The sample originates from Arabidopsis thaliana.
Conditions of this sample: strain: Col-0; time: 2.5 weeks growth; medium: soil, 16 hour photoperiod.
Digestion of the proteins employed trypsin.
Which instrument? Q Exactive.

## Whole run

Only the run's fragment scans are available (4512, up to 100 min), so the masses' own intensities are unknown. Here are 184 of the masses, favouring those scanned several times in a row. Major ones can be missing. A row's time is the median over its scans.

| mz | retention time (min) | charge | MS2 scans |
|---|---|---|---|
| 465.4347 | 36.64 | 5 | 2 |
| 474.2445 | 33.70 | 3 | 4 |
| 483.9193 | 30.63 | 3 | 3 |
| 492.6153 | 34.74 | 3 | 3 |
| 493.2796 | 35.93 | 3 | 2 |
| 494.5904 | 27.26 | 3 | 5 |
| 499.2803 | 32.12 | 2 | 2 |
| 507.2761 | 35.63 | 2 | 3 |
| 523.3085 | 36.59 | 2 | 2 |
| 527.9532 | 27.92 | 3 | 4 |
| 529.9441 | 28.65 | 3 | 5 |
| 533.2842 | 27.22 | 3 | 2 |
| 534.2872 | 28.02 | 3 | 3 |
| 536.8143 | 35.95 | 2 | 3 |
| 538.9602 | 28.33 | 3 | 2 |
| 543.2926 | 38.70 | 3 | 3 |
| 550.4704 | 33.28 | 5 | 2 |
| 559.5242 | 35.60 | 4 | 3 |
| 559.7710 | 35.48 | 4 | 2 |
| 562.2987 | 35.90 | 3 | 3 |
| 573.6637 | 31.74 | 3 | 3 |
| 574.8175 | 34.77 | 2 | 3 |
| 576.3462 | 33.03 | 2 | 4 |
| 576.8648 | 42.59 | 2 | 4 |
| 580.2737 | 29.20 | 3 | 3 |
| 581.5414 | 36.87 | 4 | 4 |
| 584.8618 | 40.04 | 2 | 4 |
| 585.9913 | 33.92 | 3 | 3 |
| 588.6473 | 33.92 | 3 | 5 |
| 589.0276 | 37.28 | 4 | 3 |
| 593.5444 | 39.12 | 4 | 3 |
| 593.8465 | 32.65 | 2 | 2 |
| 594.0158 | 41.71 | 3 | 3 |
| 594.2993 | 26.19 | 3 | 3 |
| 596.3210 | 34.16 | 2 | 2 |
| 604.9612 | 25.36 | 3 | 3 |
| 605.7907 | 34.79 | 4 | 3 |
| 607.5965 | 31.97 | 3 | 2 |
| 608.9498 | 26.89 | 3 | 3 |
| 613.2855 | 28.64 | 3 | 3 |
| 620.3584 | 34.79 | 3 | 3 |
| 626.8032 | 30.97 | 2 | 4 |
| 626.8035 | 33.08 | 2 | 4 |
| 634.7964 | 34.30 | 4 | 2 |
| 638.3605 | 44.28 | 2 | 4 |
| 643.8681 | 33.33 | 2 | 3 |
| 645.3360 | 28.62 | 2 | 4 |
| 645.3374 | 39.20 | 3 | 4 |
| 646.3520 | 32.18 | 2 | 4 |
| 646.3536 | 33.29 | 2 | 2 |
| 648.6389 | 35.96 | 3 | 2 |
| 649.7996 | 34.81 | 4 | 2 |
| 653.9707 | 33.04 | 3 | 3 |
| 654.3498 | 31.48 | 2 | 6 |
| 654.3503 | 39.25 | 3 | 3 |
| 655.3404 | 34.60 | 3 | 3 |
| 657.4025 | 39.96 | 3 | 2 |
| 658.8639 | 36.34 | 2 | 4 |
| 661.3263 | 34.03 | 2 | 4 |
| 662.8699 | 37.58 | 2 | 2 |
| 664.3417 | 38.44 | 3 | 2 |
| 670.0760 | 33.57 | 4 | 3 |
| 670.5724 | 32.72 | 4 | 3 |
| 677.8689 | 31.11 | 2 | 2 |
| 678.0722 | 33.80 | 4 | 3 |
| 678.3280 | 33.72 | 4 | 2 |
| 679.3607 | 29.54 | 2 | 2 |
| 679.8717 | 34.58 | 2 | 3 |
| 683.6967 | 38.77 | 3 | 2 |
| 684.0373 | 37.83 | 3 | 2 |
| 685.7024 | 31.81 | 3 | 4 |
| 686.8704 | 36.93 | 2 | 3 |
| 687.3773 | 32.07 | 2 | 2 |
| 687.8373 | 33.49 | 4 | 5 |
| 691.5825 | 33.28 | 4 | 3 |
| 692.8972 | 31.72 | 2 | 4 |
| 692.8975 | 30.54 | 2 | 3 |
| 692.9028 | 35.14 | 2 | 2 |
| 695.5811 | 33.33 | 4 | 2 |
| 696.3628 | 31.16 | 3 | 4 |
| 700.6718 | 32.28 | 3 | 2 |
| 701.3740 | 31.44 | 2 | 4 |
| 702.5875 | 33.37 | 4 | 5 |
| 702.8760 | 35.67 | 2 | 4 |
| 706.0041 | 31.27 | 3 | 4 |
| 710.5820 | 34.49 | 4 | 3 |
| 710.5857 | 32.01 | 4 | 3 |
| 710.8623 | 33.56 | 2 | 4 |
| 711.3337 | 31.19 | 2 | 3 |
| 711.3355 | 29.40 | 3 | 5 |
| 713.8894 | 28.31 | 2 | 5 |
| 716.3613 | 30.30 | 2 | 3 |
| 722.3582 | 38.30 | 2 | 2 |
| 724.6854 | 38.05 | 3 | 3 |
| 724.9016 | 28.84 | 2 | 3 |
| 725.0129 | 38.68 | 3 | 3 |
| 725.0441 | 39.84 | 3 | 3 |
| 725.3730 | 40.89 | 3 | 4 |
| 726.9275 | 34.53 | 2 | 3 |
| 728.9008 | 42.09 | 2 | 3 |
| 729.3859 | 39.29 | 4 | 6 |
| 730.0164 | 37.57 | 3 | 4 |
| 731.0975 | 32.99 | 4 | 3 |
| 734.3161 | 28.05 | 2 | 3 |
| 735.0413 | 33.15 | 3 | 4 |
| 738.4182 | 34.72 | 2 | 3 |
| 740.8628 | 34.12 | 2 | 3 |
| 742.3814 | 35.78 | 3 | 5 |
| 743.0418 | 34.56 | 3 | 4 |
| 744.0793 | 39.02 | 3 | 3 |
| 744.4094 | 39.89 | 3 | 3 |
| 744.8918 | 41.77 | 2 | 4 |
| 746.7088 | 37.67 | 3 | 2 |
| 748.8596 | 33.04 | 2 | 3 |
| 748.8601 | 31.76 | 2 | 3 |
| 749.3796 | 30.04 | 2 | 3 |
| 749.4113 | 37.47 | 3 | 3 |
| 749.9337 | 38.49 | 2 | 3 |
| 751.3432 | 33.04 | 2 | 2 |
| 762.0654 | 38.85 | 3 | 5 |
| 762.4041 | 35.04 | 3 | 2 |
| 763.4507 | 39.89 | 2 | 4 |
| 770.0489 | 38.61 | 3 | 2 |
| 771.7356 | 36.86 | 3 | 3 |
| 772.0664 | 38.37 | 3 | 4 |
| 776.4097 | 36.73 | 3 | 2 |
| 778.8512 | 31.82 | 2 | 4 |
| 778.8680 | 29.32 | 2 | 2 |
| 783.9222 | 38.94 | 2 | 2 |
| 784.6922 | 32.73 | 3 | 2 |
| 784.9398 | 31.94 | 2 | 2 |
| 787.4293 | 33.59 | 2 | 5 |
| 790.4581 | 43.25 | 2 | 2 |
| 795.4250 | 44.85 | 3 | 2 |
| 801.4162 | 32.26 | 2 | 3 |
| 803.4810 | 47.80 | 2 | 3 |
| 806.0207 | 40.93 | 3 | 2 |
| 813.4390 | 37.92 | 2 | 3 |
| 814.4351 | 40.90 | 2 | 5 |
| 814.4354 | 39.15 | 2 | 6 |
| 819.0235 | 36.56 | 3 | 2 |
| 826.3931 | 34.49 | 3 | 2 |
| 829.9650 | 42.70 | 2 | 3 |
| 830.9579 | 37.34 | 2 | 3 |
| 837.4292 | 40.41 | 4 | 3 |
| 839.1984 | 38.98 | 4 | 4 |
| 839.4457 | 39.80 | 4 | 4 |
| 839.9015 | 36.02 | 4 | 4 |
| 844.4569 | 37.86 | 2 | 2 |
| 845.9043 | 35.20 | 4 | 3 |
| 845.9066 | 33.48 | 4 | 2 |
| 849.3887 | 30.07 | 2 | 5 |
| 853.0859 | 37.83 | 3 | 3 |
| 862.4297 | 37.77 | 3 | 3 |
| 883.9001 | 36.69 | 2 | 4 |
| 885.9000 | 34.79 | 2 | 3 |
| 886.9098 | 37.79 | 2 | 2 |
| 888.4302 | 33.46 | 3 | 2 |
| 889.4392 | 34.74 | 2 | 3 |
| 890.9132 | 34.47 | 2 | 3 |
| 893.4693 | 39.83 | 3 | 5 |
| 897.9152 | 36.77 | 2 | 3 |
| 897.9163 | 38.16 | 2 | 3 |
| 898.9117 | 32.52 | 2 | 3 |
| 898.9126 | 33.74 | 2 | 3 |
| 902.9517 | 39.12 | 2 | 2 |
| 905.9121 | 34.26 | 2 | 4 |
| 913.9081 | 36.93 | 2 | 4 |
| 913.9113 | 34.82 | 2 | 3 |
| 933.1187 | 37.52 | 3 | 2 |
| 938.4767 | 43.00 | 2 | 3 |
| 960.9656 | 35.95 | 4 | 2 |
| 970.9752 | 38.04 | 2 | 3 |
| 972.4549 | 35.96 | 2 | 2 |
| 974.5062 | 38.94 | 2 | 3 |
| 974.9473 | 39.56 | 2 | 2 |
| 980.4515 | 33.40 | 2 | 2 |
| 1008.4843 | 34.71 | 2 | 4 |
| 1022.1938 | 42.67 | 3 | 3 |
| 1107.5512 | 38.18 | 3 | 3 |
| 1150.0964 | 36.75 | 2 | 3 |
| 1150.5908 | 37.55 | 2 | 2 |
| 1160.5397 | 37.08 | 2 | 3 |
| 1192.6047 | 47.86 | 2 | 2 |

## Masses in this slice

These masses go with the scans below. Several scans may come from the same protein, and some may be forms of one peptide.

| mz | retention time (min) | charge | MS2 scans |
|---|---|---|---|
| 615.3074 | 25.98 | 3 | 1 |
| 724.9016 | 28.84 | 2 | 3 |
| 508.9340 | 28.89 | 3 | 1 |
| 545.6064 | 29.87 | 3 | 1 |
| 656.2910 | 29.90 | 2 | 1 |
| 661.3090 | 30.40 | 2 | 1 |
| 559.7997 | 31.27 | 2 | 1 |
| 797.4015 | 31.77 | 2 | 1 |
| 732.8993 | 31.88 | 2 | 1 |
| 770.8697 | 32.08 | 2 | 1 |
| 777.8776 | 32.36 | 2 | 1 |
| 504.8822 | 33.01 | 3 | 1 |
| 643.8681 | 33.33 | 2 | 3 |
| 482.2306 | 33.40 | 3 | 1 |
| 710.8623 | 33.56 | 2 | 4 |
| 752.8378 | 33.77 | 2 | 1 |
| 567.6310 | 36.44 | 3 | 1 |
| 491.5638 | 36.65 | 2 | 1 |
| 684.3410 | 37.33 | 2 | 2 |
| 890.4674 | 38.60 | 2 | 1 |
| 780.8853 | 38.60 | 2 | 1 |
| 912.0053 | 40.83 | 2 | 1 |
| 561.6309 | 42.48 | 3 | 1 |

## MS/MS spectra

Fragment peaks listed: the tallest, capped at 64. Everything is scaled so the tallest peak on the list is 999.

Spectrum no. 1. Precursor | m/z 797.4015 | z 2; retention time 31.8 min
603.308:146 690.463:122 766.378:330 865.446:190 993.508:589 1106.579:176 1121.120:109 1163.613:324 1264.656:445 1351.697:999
Suggested sequence: NQSTGIQVYGEIER
Chance of being right: 0.99
Alternative assignments: -
Protein: AT5g47860/MCA23_20 (MCA23.20, Q9FIJ5)
Fragment ions: y5 at 603.308, y6 at 766.378, y7 at 865.446, y8 at 993.508, y9 at 1106.579, y10 at 1163.613, y11 at 1264.656, y12 at 1351.697

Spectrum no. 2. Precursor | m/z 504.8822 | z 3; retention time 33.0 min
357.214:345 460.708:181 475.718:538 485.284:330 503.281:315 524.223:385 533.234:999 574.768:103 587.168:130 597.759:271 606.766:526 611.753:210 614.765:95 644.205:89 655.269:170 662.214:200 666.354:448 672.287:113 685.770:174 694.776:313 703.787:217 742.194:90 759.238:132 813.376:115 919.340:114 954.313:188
Suggested sequence: ANDFDLM[Oxidation]YEQVK with an aluminium ion in place of three protons (+23.958 Da) (unlocalised)
Chance of being right: 0.90
Alternative assignments: -
Protein: Phosphoribulokinase, chloroplastic (At1g32060, P25697)
Fragment ions: y4 at 503.281, y5 at 666.354, y6 at 813.376, y8(2+) at 533.234, y9(2+) at 606.766, b5 at 587.168, y3-NH3 at 357.214, y8-H2O(2+) at 524.223, y9-CH4SO(2+) at 574.768, y9-H2O(2+) at 597.759, y10-H2O(2+) at 655.269

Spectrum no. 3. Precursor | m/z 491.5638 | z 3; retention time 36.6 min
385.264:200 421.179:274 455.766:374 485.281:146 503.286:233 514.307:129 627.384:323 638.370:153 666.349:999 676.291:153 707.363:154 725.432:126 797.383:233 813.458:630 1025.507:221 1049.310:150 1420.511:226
Suggested sequence: ANDFDLMYEQVK
Chance of being right: 0.90
Alternative assignments: -
Protein: Phosphoribulokinase, chloroplastic (At1g32060, P25697)
Fragment ions: y4 at 503.286, y5 at 666.349, y6 at 797.383, y8 at 1025.507, b6 at 676.291, y4-H2O at 485.281

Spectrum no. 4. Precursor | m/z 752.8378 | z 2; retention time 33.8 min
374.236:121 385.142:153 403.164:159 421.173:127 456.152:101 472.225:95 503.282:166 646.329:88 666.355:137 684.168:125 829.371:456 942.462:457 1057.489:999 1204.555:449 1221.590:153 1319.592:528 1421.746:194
Relative to scan 3, the neutral mass is about 31.99 Da heavier. Recurring here: that scan's y4 and y5. Moved by the same mass: scan 3's y6 to 829.371, y8 to 1057.489.
Suggested sequence: ANDFDLM[Dioxidation]YEQVK
Chance of being right: 0.90
Alternative assignments: -
Protein: Phosphoribulokinase, chloroplastic (At1g32060, P25697)
Fragment ions: y3 at 374.236, y4 at 503.282, y5 at 666.355, y6 at 829.371, y7 at 942.462, y8 at 1057.489, y9 at 1204.555, y10 at 1319.592, int(YEQ-H2O) at 403.164, int(YEQ) at 421.173

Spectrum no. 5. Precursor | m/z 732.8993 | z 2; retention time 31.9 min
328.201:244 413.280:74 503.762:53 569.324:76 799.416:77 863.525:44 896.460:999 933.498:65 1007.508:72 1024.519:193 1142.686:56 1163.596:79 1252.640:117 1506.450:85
Suggested sequence: VLDIQPTEIH[Oxidation]QR
Chance of being right: 0.30
Alternative assignments: VLDIQP[Oxidation]TEIHQR 0.05
Localization is not certain.
Protein: Fructose-1,6-bisphosphatase 1, chloroplastic (CFBP1, P25851), if the peptide is right
Fragment ions (best match): y6 at 799.416, y8 at 1024.519, y10 at 1252.640, b5 at 569.324, b8 at 896.460, y8-NH3 at 1007.508, y8-H2O(2+) at 503.762

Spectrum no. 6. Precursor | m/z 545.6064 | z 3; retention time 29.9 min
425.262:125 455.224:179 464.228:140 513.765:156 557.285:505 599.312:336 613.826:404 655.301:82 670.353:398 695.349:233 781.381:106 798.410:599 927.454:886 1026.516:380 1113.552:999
Suggested sequence: SSAYLSVEQAC[Propionamide]IHR
Chance of being right: 0.90
Alternative assignments: -
Protein: Small ribosomal subunit protein bS1c (RPS1, Q93VC7)
Fragment ions: y3 at 425.262, y4 at 599.312, y5 at 670.353, y6 at 798.410, y7 at 927.454, y7(2+) at 464.228, y8 at 1026.516, y8(2+) at 513.765, y9 at 1113.552, y9(2+) at 557.285, y10(2+) at 613.826, y11(2+) at 695.349, y6-NH3 at 781.381, y7-H2O(2+) at 455.224

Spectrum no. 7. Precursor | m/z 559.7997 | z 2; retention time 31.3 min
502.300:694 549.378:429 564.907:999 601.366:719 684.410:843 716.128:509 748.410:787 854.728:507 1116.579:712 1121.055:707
Suggested sequence: GEAIM[Oxidation]VVIDR
Chance of being right: 0.90
Alternative assignments: -
Protein: Rubisco accumulation factor 1.1, chloroplastic (RAF1.1, Q9LKR8)
Fragment ions: y4 at 502.300, y5 at 601.366, y6 at 748.410

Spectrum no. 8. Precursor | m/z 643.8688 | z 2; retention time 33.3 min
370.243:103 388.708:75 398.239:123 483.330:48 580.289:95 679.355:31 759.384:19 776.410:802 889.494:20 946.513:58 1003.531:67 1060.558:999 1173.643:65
Suggested sequence: IIGGGLPVGAYGGR
Chance of being right: 0.99
Alternative assignments: -
Protein: Glutamate-1-semialdehyde 2,1-aminomutase 2, chloroplastic (GSA2, Q42522) (or a close relative)
Fragment ions: y6 at 580.289, y7 at 679.355, y8 at 776.410, y8(2+) at 388.708, y9 at 889.494, y10 at 946.513, y11 at 1003.531, y12 at 1060.558, y13 at 1173.643, b5 at 398.239, y8-NH3 at 759.384

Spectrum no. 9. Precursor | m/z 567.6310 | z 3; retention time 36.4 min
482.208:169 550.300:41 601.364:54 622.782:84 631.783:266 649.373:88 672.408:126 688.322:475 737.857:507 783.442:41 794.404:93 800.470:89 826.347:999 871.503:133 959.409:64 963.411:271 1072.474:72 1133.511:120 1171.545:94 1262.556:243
Suggested sequence: ILVIEGLHP[Oxidation]M[Oxidation]FDER
Chance of being right: 0.70
Alternative assignments: -
Protein: Phosphoribulokinase, chloroplastic (At1g32060, P25697), if the peptide is right
Fragment ions: y6 at 826.347, y7 at 963.411, y7(2+) at 482.208, y9 at 1133.511, y10 at 1262.556, y10(2+) at 631.783, y11(2+) at 688.322, y12(2+) at 737.857, y13(2+) at 794.404, y10-H2O(2+) at 622.782

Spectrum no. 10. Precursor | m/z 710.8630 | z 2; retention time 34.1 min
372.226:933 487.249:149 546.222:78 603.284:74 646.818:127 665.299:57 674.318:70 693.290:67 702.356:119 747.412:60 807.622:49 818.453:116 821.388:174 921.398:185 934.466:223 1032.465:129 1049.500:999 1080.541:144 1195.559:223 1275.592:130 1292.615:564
Suggested sequence: KPDFDAFIDPQK
Chance of being right: 0.99
Alternative assignments: -
Protein: Phosphoribulokinase, chloroplastic (At1g32060, P25697)
Fragment ions: y3 at 372.226, y4 at 487.249, y6 at 747.412, y7 at 818.453, y9 at 1080.541, y10 at 1195.559, y11 at 1292.615, y11(2+) at 646.818, b5 at 603.284, b6 at 674.318, b7 at 821.388, b8 at 934.466, b9 at 1049.500, y11-NH3 at 1275.592, b9-NH3 at 1032.465, p-NH3(2+) at 702.356, int(PDFDA) at 546.222, int(PDFDAF) at 693.290

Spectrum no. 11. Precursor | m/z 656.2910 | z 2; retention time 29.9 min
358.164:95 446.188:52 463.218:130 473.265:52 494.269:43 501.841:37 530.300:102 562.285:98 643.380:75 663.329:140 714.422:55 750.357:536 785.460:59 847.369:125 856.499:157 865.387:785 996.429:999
Suggested sequence: DSIMDSTVNC[Carbamidomethyl]R[Methyl]
Chance of being right: 0.90
Alternative assignments: -
Protein: Aminomethyltransferase, mitochondrial (GDCST, O65396)
Fragment ions: y4 at 562.285, y5 at 663.329, y6 at 750.357, y7 at 865.387, y8 at 996.429, y3-NH3 at 446.188

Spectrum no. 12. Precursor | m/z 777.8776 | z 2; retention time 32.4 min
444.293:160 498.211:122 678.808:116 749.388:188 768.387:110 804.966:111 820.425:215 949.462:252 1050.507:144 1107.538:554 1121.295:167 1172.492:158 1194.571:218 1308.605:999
Suggested sequence: FVNSGTEAC[Propionamide]MGVLR
Chance of being right: 0.70
Alternative assignments: -
Protein: Glutamate-1-semialdehyde 2,1-aminomutase 2, chloroplastic (GSA2, Q42522) (or a close relative), if the peptide is right
Fragment ions: y4 at 444.293, y6 at 749.388, y7 at 820.425, y8 at 949.462, y9 at 1050.507, y10 at 1107.538, y11 at 1194.571, y12 at 1308.605

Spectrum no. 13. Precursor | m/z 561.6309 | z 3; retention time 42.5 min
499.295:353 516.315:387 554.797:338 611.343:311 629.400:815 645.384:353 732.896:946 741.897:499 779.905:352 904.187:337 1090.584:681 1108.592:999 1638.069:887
Suggested sequence: AEGGFLGADVILQQLK with an aluminium ion in place of three protons (+23.958 Da); the site is not settled
Chance of being right: 0.40
Alternative assignments: -
Protein: Aminomethyltransferase, mitochondrial (GDCST, O65396), if the peptide is right
Fragment ions: y4 at 516.315, y5 at 629.400, y10 at 1108.592, y10(2+) at 554.797, y11(2+) at 611.343, y14(2+) at 741.897, y10-H2O at 1090.584, y14-H2O(2+) at 732.896

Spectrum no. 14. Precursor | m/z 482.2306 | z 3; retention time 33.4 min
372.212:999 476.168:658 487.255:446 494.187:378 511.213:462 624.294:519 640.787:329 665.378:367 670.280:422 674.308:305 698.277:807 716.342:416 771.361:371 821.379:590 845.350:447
Suggested sequence: KPDFDAFIDPQK with an aluminium ion in place of three protons (+23.958 Da); the site is not settled
Chance of being right: 0.40
Alternative assignments: -
Protein: Phosphoribulokinase, chloroplastic (At1g32060, P25697), if the peptide is right
Fragment ions: y4 at 511.213, y5 at 624.294, y6 at 771.361, b6 at 674.308, b7 at 821.379, y4-NH3 at 494.187, b11-H2O(2+) at 640.787

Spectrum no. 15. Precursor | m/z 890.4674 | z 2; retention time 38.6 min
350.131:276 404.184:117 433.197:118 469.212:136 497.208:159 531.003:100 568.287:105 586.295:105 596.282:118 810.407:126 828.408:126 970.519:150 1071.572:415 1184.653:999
Suggested sequence: YGEFVLTQENIEIPK
Chance of being right: 0.90
Alternative assignments: -
Protein: Fructose-1,6-bisphosphatase 1, chloroplastic (CFBP1, P25851)
Fragment ions: y8 at 970.519, y9 at 1071.572, y10 at 1184.653, b3 at 350.131, b4 at 497.208, b5 at 596.282, b7 at 810.407, a4 at 469.212

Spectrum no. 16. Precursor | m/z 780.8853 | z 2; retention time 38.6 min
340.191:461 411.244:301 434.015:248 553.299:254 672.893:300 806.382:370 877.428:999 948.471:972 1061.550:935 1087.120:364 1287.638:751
Suggested sequence: WSPELAAAC[Carbamidomethyl]E[Methyl]VWK
Chance of being right: 0.35
Alternative assignments: -
Protein: Ribulose bisphosphate carboxylase large chain (rbcL, O03042), if the peptide is right
Fragment ions: y6 at 806.382, y7 at 877.428, y8 at 948.471, y9 at 1061.550, y11 at 1287.638, int(PEL) at 340.191, int(PELAAA) at 553.299

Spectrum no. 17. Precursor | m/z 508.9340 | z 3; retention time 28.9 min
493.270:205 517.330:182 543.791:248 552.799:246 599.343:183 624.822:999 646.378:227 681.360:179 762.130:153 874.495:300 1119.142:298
Suggested sequence: YIGSTEEVEKLEK
Chance of being right: 0.99
Alternative assignments: -
Protein: Fructose-1,6-bisphosphatase 1, chloroplastic (CFBP1, P25851)
Fragment ions: y4 at 517.330, y5 at 646.378, y7 at 874.495, y9(2+) at 552.799, y11(2+) at 624.822, y12(2+) at 681.360, y8-H2O(2+) at 493.270, y9-H2O(2+) at 543.791

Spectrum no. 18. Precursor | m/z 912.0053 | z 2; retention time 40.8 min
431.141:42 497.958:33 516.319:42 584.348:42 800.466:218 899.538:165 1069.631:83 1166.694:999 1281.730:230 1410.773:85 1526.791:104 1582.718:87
Suggested sequence: LLADEDPGLVGNLLVER
Chance of being right: 0.90
Alternative assignments: -
Protein: Bifunctional D-cysteine desulfhydrase/1-aminocyclopropane-1-carboxylate deaminase, mitochondrial (DCD, F4HYF3)
Fragment ions: y4 at 516.319, y7 at 800.466, y8 at 899.538, y10 at 1069.631, y11 at 1166.694, y12 at 1281.730, y13 at 1410.773, int(ADED) at 431.141

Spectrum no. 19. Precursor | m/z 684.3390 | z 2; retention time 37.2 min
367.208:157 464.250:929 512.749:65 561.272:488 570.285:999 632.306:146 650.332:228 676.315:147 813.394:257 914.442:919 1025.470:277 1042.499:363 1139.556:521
Suggested sequence: DLPQTYWPYGK
Chance of being right: 0.99
Alternative assignments: -
Protein: GDSL esterase/lipase ESM1 (ESM1, Q9LJG3)
Fragment ions: y4 at 464.250, y5 at 650.332, y6 at 813.394, y7 at 914.442, y8 at 1042.499, y9 at 1139.556, y9(2+) at 570.285, y8-NH3 at 1025.470, y8-H2O(2+) at 512.749, y9-H2O(2+) at 561.272

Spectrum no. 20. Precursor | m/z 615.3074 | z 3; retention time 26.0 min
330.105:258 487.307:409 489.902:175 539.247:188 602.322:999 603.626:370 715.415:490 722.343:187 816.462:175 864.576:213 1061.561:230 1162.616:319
Suggested sequence: QAM[Oxidation]TPHTSGTTIDAQLR
Chance of being right: 0.70
Alternative assignments: QAMTPH[Oxidation]TSGTTIDAQLR 0.10; QAMTP[Oxidation]HTSGTTIDAQLR 0.10
Localization is not certain.
Protein: Formate dehydrogenase, chloroplastic/mitochondrial (FDH1, Q9S7E4)
Fragment ions (best match): y4 at 487.307, y5 at 602.322, y6 at 715.415, y7 at 816.462, y10 at 1061.561, y11 at 1162.616

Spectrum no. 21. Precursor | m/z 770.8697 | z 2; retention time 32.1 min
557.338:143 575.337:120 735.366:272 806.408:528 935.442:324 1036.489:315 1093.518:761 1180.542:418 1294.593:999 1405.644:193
Suggested sequence: FVNSGTEAC[Carbamidomethyl]MGVLR
Chance of being right: 0.99
Alternative assignments: -
Protein: Glutamate-1-semialdehyde 2,1-aminomutase 2, chloroplastic (GSA2, Q42522) (or a close relative)
Fragment ions: y5 at 575.337, y6 at 735.366, y7 at 806.408, y8 at 935.442, y9 at 1036.489, y10 at 1093.518, y11 at 1180.542, y12 at 1294.593

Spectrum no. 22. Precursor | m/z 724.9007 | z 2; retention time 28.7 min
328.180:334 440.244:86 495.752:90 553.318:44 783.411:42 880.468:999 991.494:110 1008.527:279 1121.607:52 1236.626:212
Suggested sequence: VLDIQPTEIHQR
Chance of being right: 0.99
Alternative assignments: -
Protein: Fructose-1,6-bisphosphatase 1, chloroplastic (CFBP1, P25851)
Fragment ions: y3 at 440.244, y4 at 553.318, y6 at 783.411, y7 at 880.468, y8 at 1008.527, y9 at 1121.607, y10 at 1236.626, y8-NH3 at 991.494, y8-H2O(2+) at 495.752

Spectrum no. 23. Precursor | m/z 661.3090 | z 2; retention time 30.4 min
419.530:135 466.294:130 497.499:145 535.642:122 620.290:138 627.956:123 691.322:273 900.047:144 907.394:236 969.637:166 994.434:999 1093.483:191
Suggested sequence: DLVSSEAMANER
Chance of being right: 0.90
Alternative assignments: -
Protein: Elongation factor Ts, mitochondrial (EFTS, Q5XF75)
Fragment ions: y5 at 620.290, y6 at 691.322, y8 at 907.394, y9 at 994.434, y10 at 1093.483

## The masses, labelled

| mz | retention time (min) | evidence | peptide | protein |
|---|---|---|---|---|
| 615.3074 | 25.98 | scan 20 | QAM[Oxidation]TPHTSGTTIDAQLR (site uncertain) | FDH1 |
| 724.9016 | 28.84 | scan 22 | VLDIQPTEIHQR | CFBP1 |
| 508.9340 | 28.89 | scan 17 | YIGSTEEVEKLEK | CFBP1 |
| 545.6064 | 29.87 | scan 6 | SSAYLSVEQAC[Propionamide]IHR | RPS1 |
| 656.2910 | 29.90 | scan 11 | DSIMDSTVNC[Carbamidomethyl]R[Methyl] | GDCST |
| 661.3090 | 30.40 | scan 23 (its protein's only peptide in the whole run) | DLVSSEAMANER | EFTS (rests on one peptide) |
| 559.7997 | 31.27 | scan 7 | GEAIM[Oxidation]VVIDR | RAF1.1 |
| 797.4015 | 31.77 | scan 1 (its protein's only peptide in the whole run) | NQSTGIQVYGEIER | MCA23.20 (rests on one peptide) |
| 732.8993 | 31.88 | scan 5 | VLDIQPTEIH[Oxidation]QR (only a guess) | CFBP1, if the peptide is right |
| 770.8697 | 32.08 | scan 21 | FVNSGTEAC[Carbamidomethyl]MGVLR | GSA2 (or a close relative) |
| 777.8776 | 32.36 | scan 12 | FVNSGTEAC[Propionamide]MGVLR (uncertain) | GSA2 (or a close relative), if the peptide is right |
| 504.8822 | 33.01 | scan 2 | ANDFDLM[Oxidation]YEQVK with an aluminium ion in place of three protons (+23.958 Da); the site is not settled | At1g32060 |
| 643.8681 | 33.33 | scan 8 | IIGGGLPVGAYGGR | GSA2 (or a close relative) |
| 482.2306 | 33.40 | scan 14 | KPDFDAFIDPQK with an aluminium ion in place of three protons (+23.958 Da) (unlocalised) (only a guess) | At1g32060, if the peptide is right |
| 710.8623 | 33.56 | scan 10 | KPDFDAFIDPQK | At1g32060 |
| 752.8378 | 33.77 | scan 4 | ANDFDLM[Dioxidation]YEQVK | At1g32060 |
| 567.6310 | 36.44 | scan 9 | ILVIEGLHP[Oxidation]M[Oxidation]FDER (uncertain) | At1g32060, if the peptide is right |
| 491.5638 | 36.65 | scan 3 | ANDFDLMYEQVK | At1g32060 |
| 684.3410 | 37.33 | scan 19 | DLPQTYWPYGK | ESM1 |
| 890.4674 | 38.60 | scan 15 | YGEFVLTQENIEIPK | CFBP1 |
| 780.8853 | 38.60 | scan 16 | WSPELAAAC[Carbamidomethyl]E[Methyl]VWK (only a guess) | rbcL, if the peptide is right |
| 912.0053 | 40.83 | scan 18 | LLADEDPGLVGNLLVER | DCD |
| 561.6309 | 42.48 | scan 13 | AEGGFLGADVILQQLK with an aluminium ion in place of three protons (+23.958 Da) (unlocalised) (only a guess) | GDCST, if the peptide is right |

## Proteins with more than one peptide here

- Scans 2, 3, 4 and 10: 2 peptides of Phosphoribulokinase, chloroplastic (At1g32060, P25697). These scans cover residues 124-135 and 224-235 of its 395 residues. Scans 9 and 14 may belong here too.
- Scans 8 and 21: 2 peptides of Glutamate-1-semialdehyde 2,1-aminomutase 2, chloroplastic (GSA2, Q42522). These scans cover residues 158-171 and 313-326 of its 472 residues. Each could also come from a close relative. Scan 12 may belong here too.
- Scans 15, 17 and 22: 3 peptides of Fructose-1,6-bisphosphatase 1, chloroplastic (CFBP1, P25851). These scans cover residues 275-289, 387-398 and 402-414 of its 417 residues. Scan 5 may belong here too.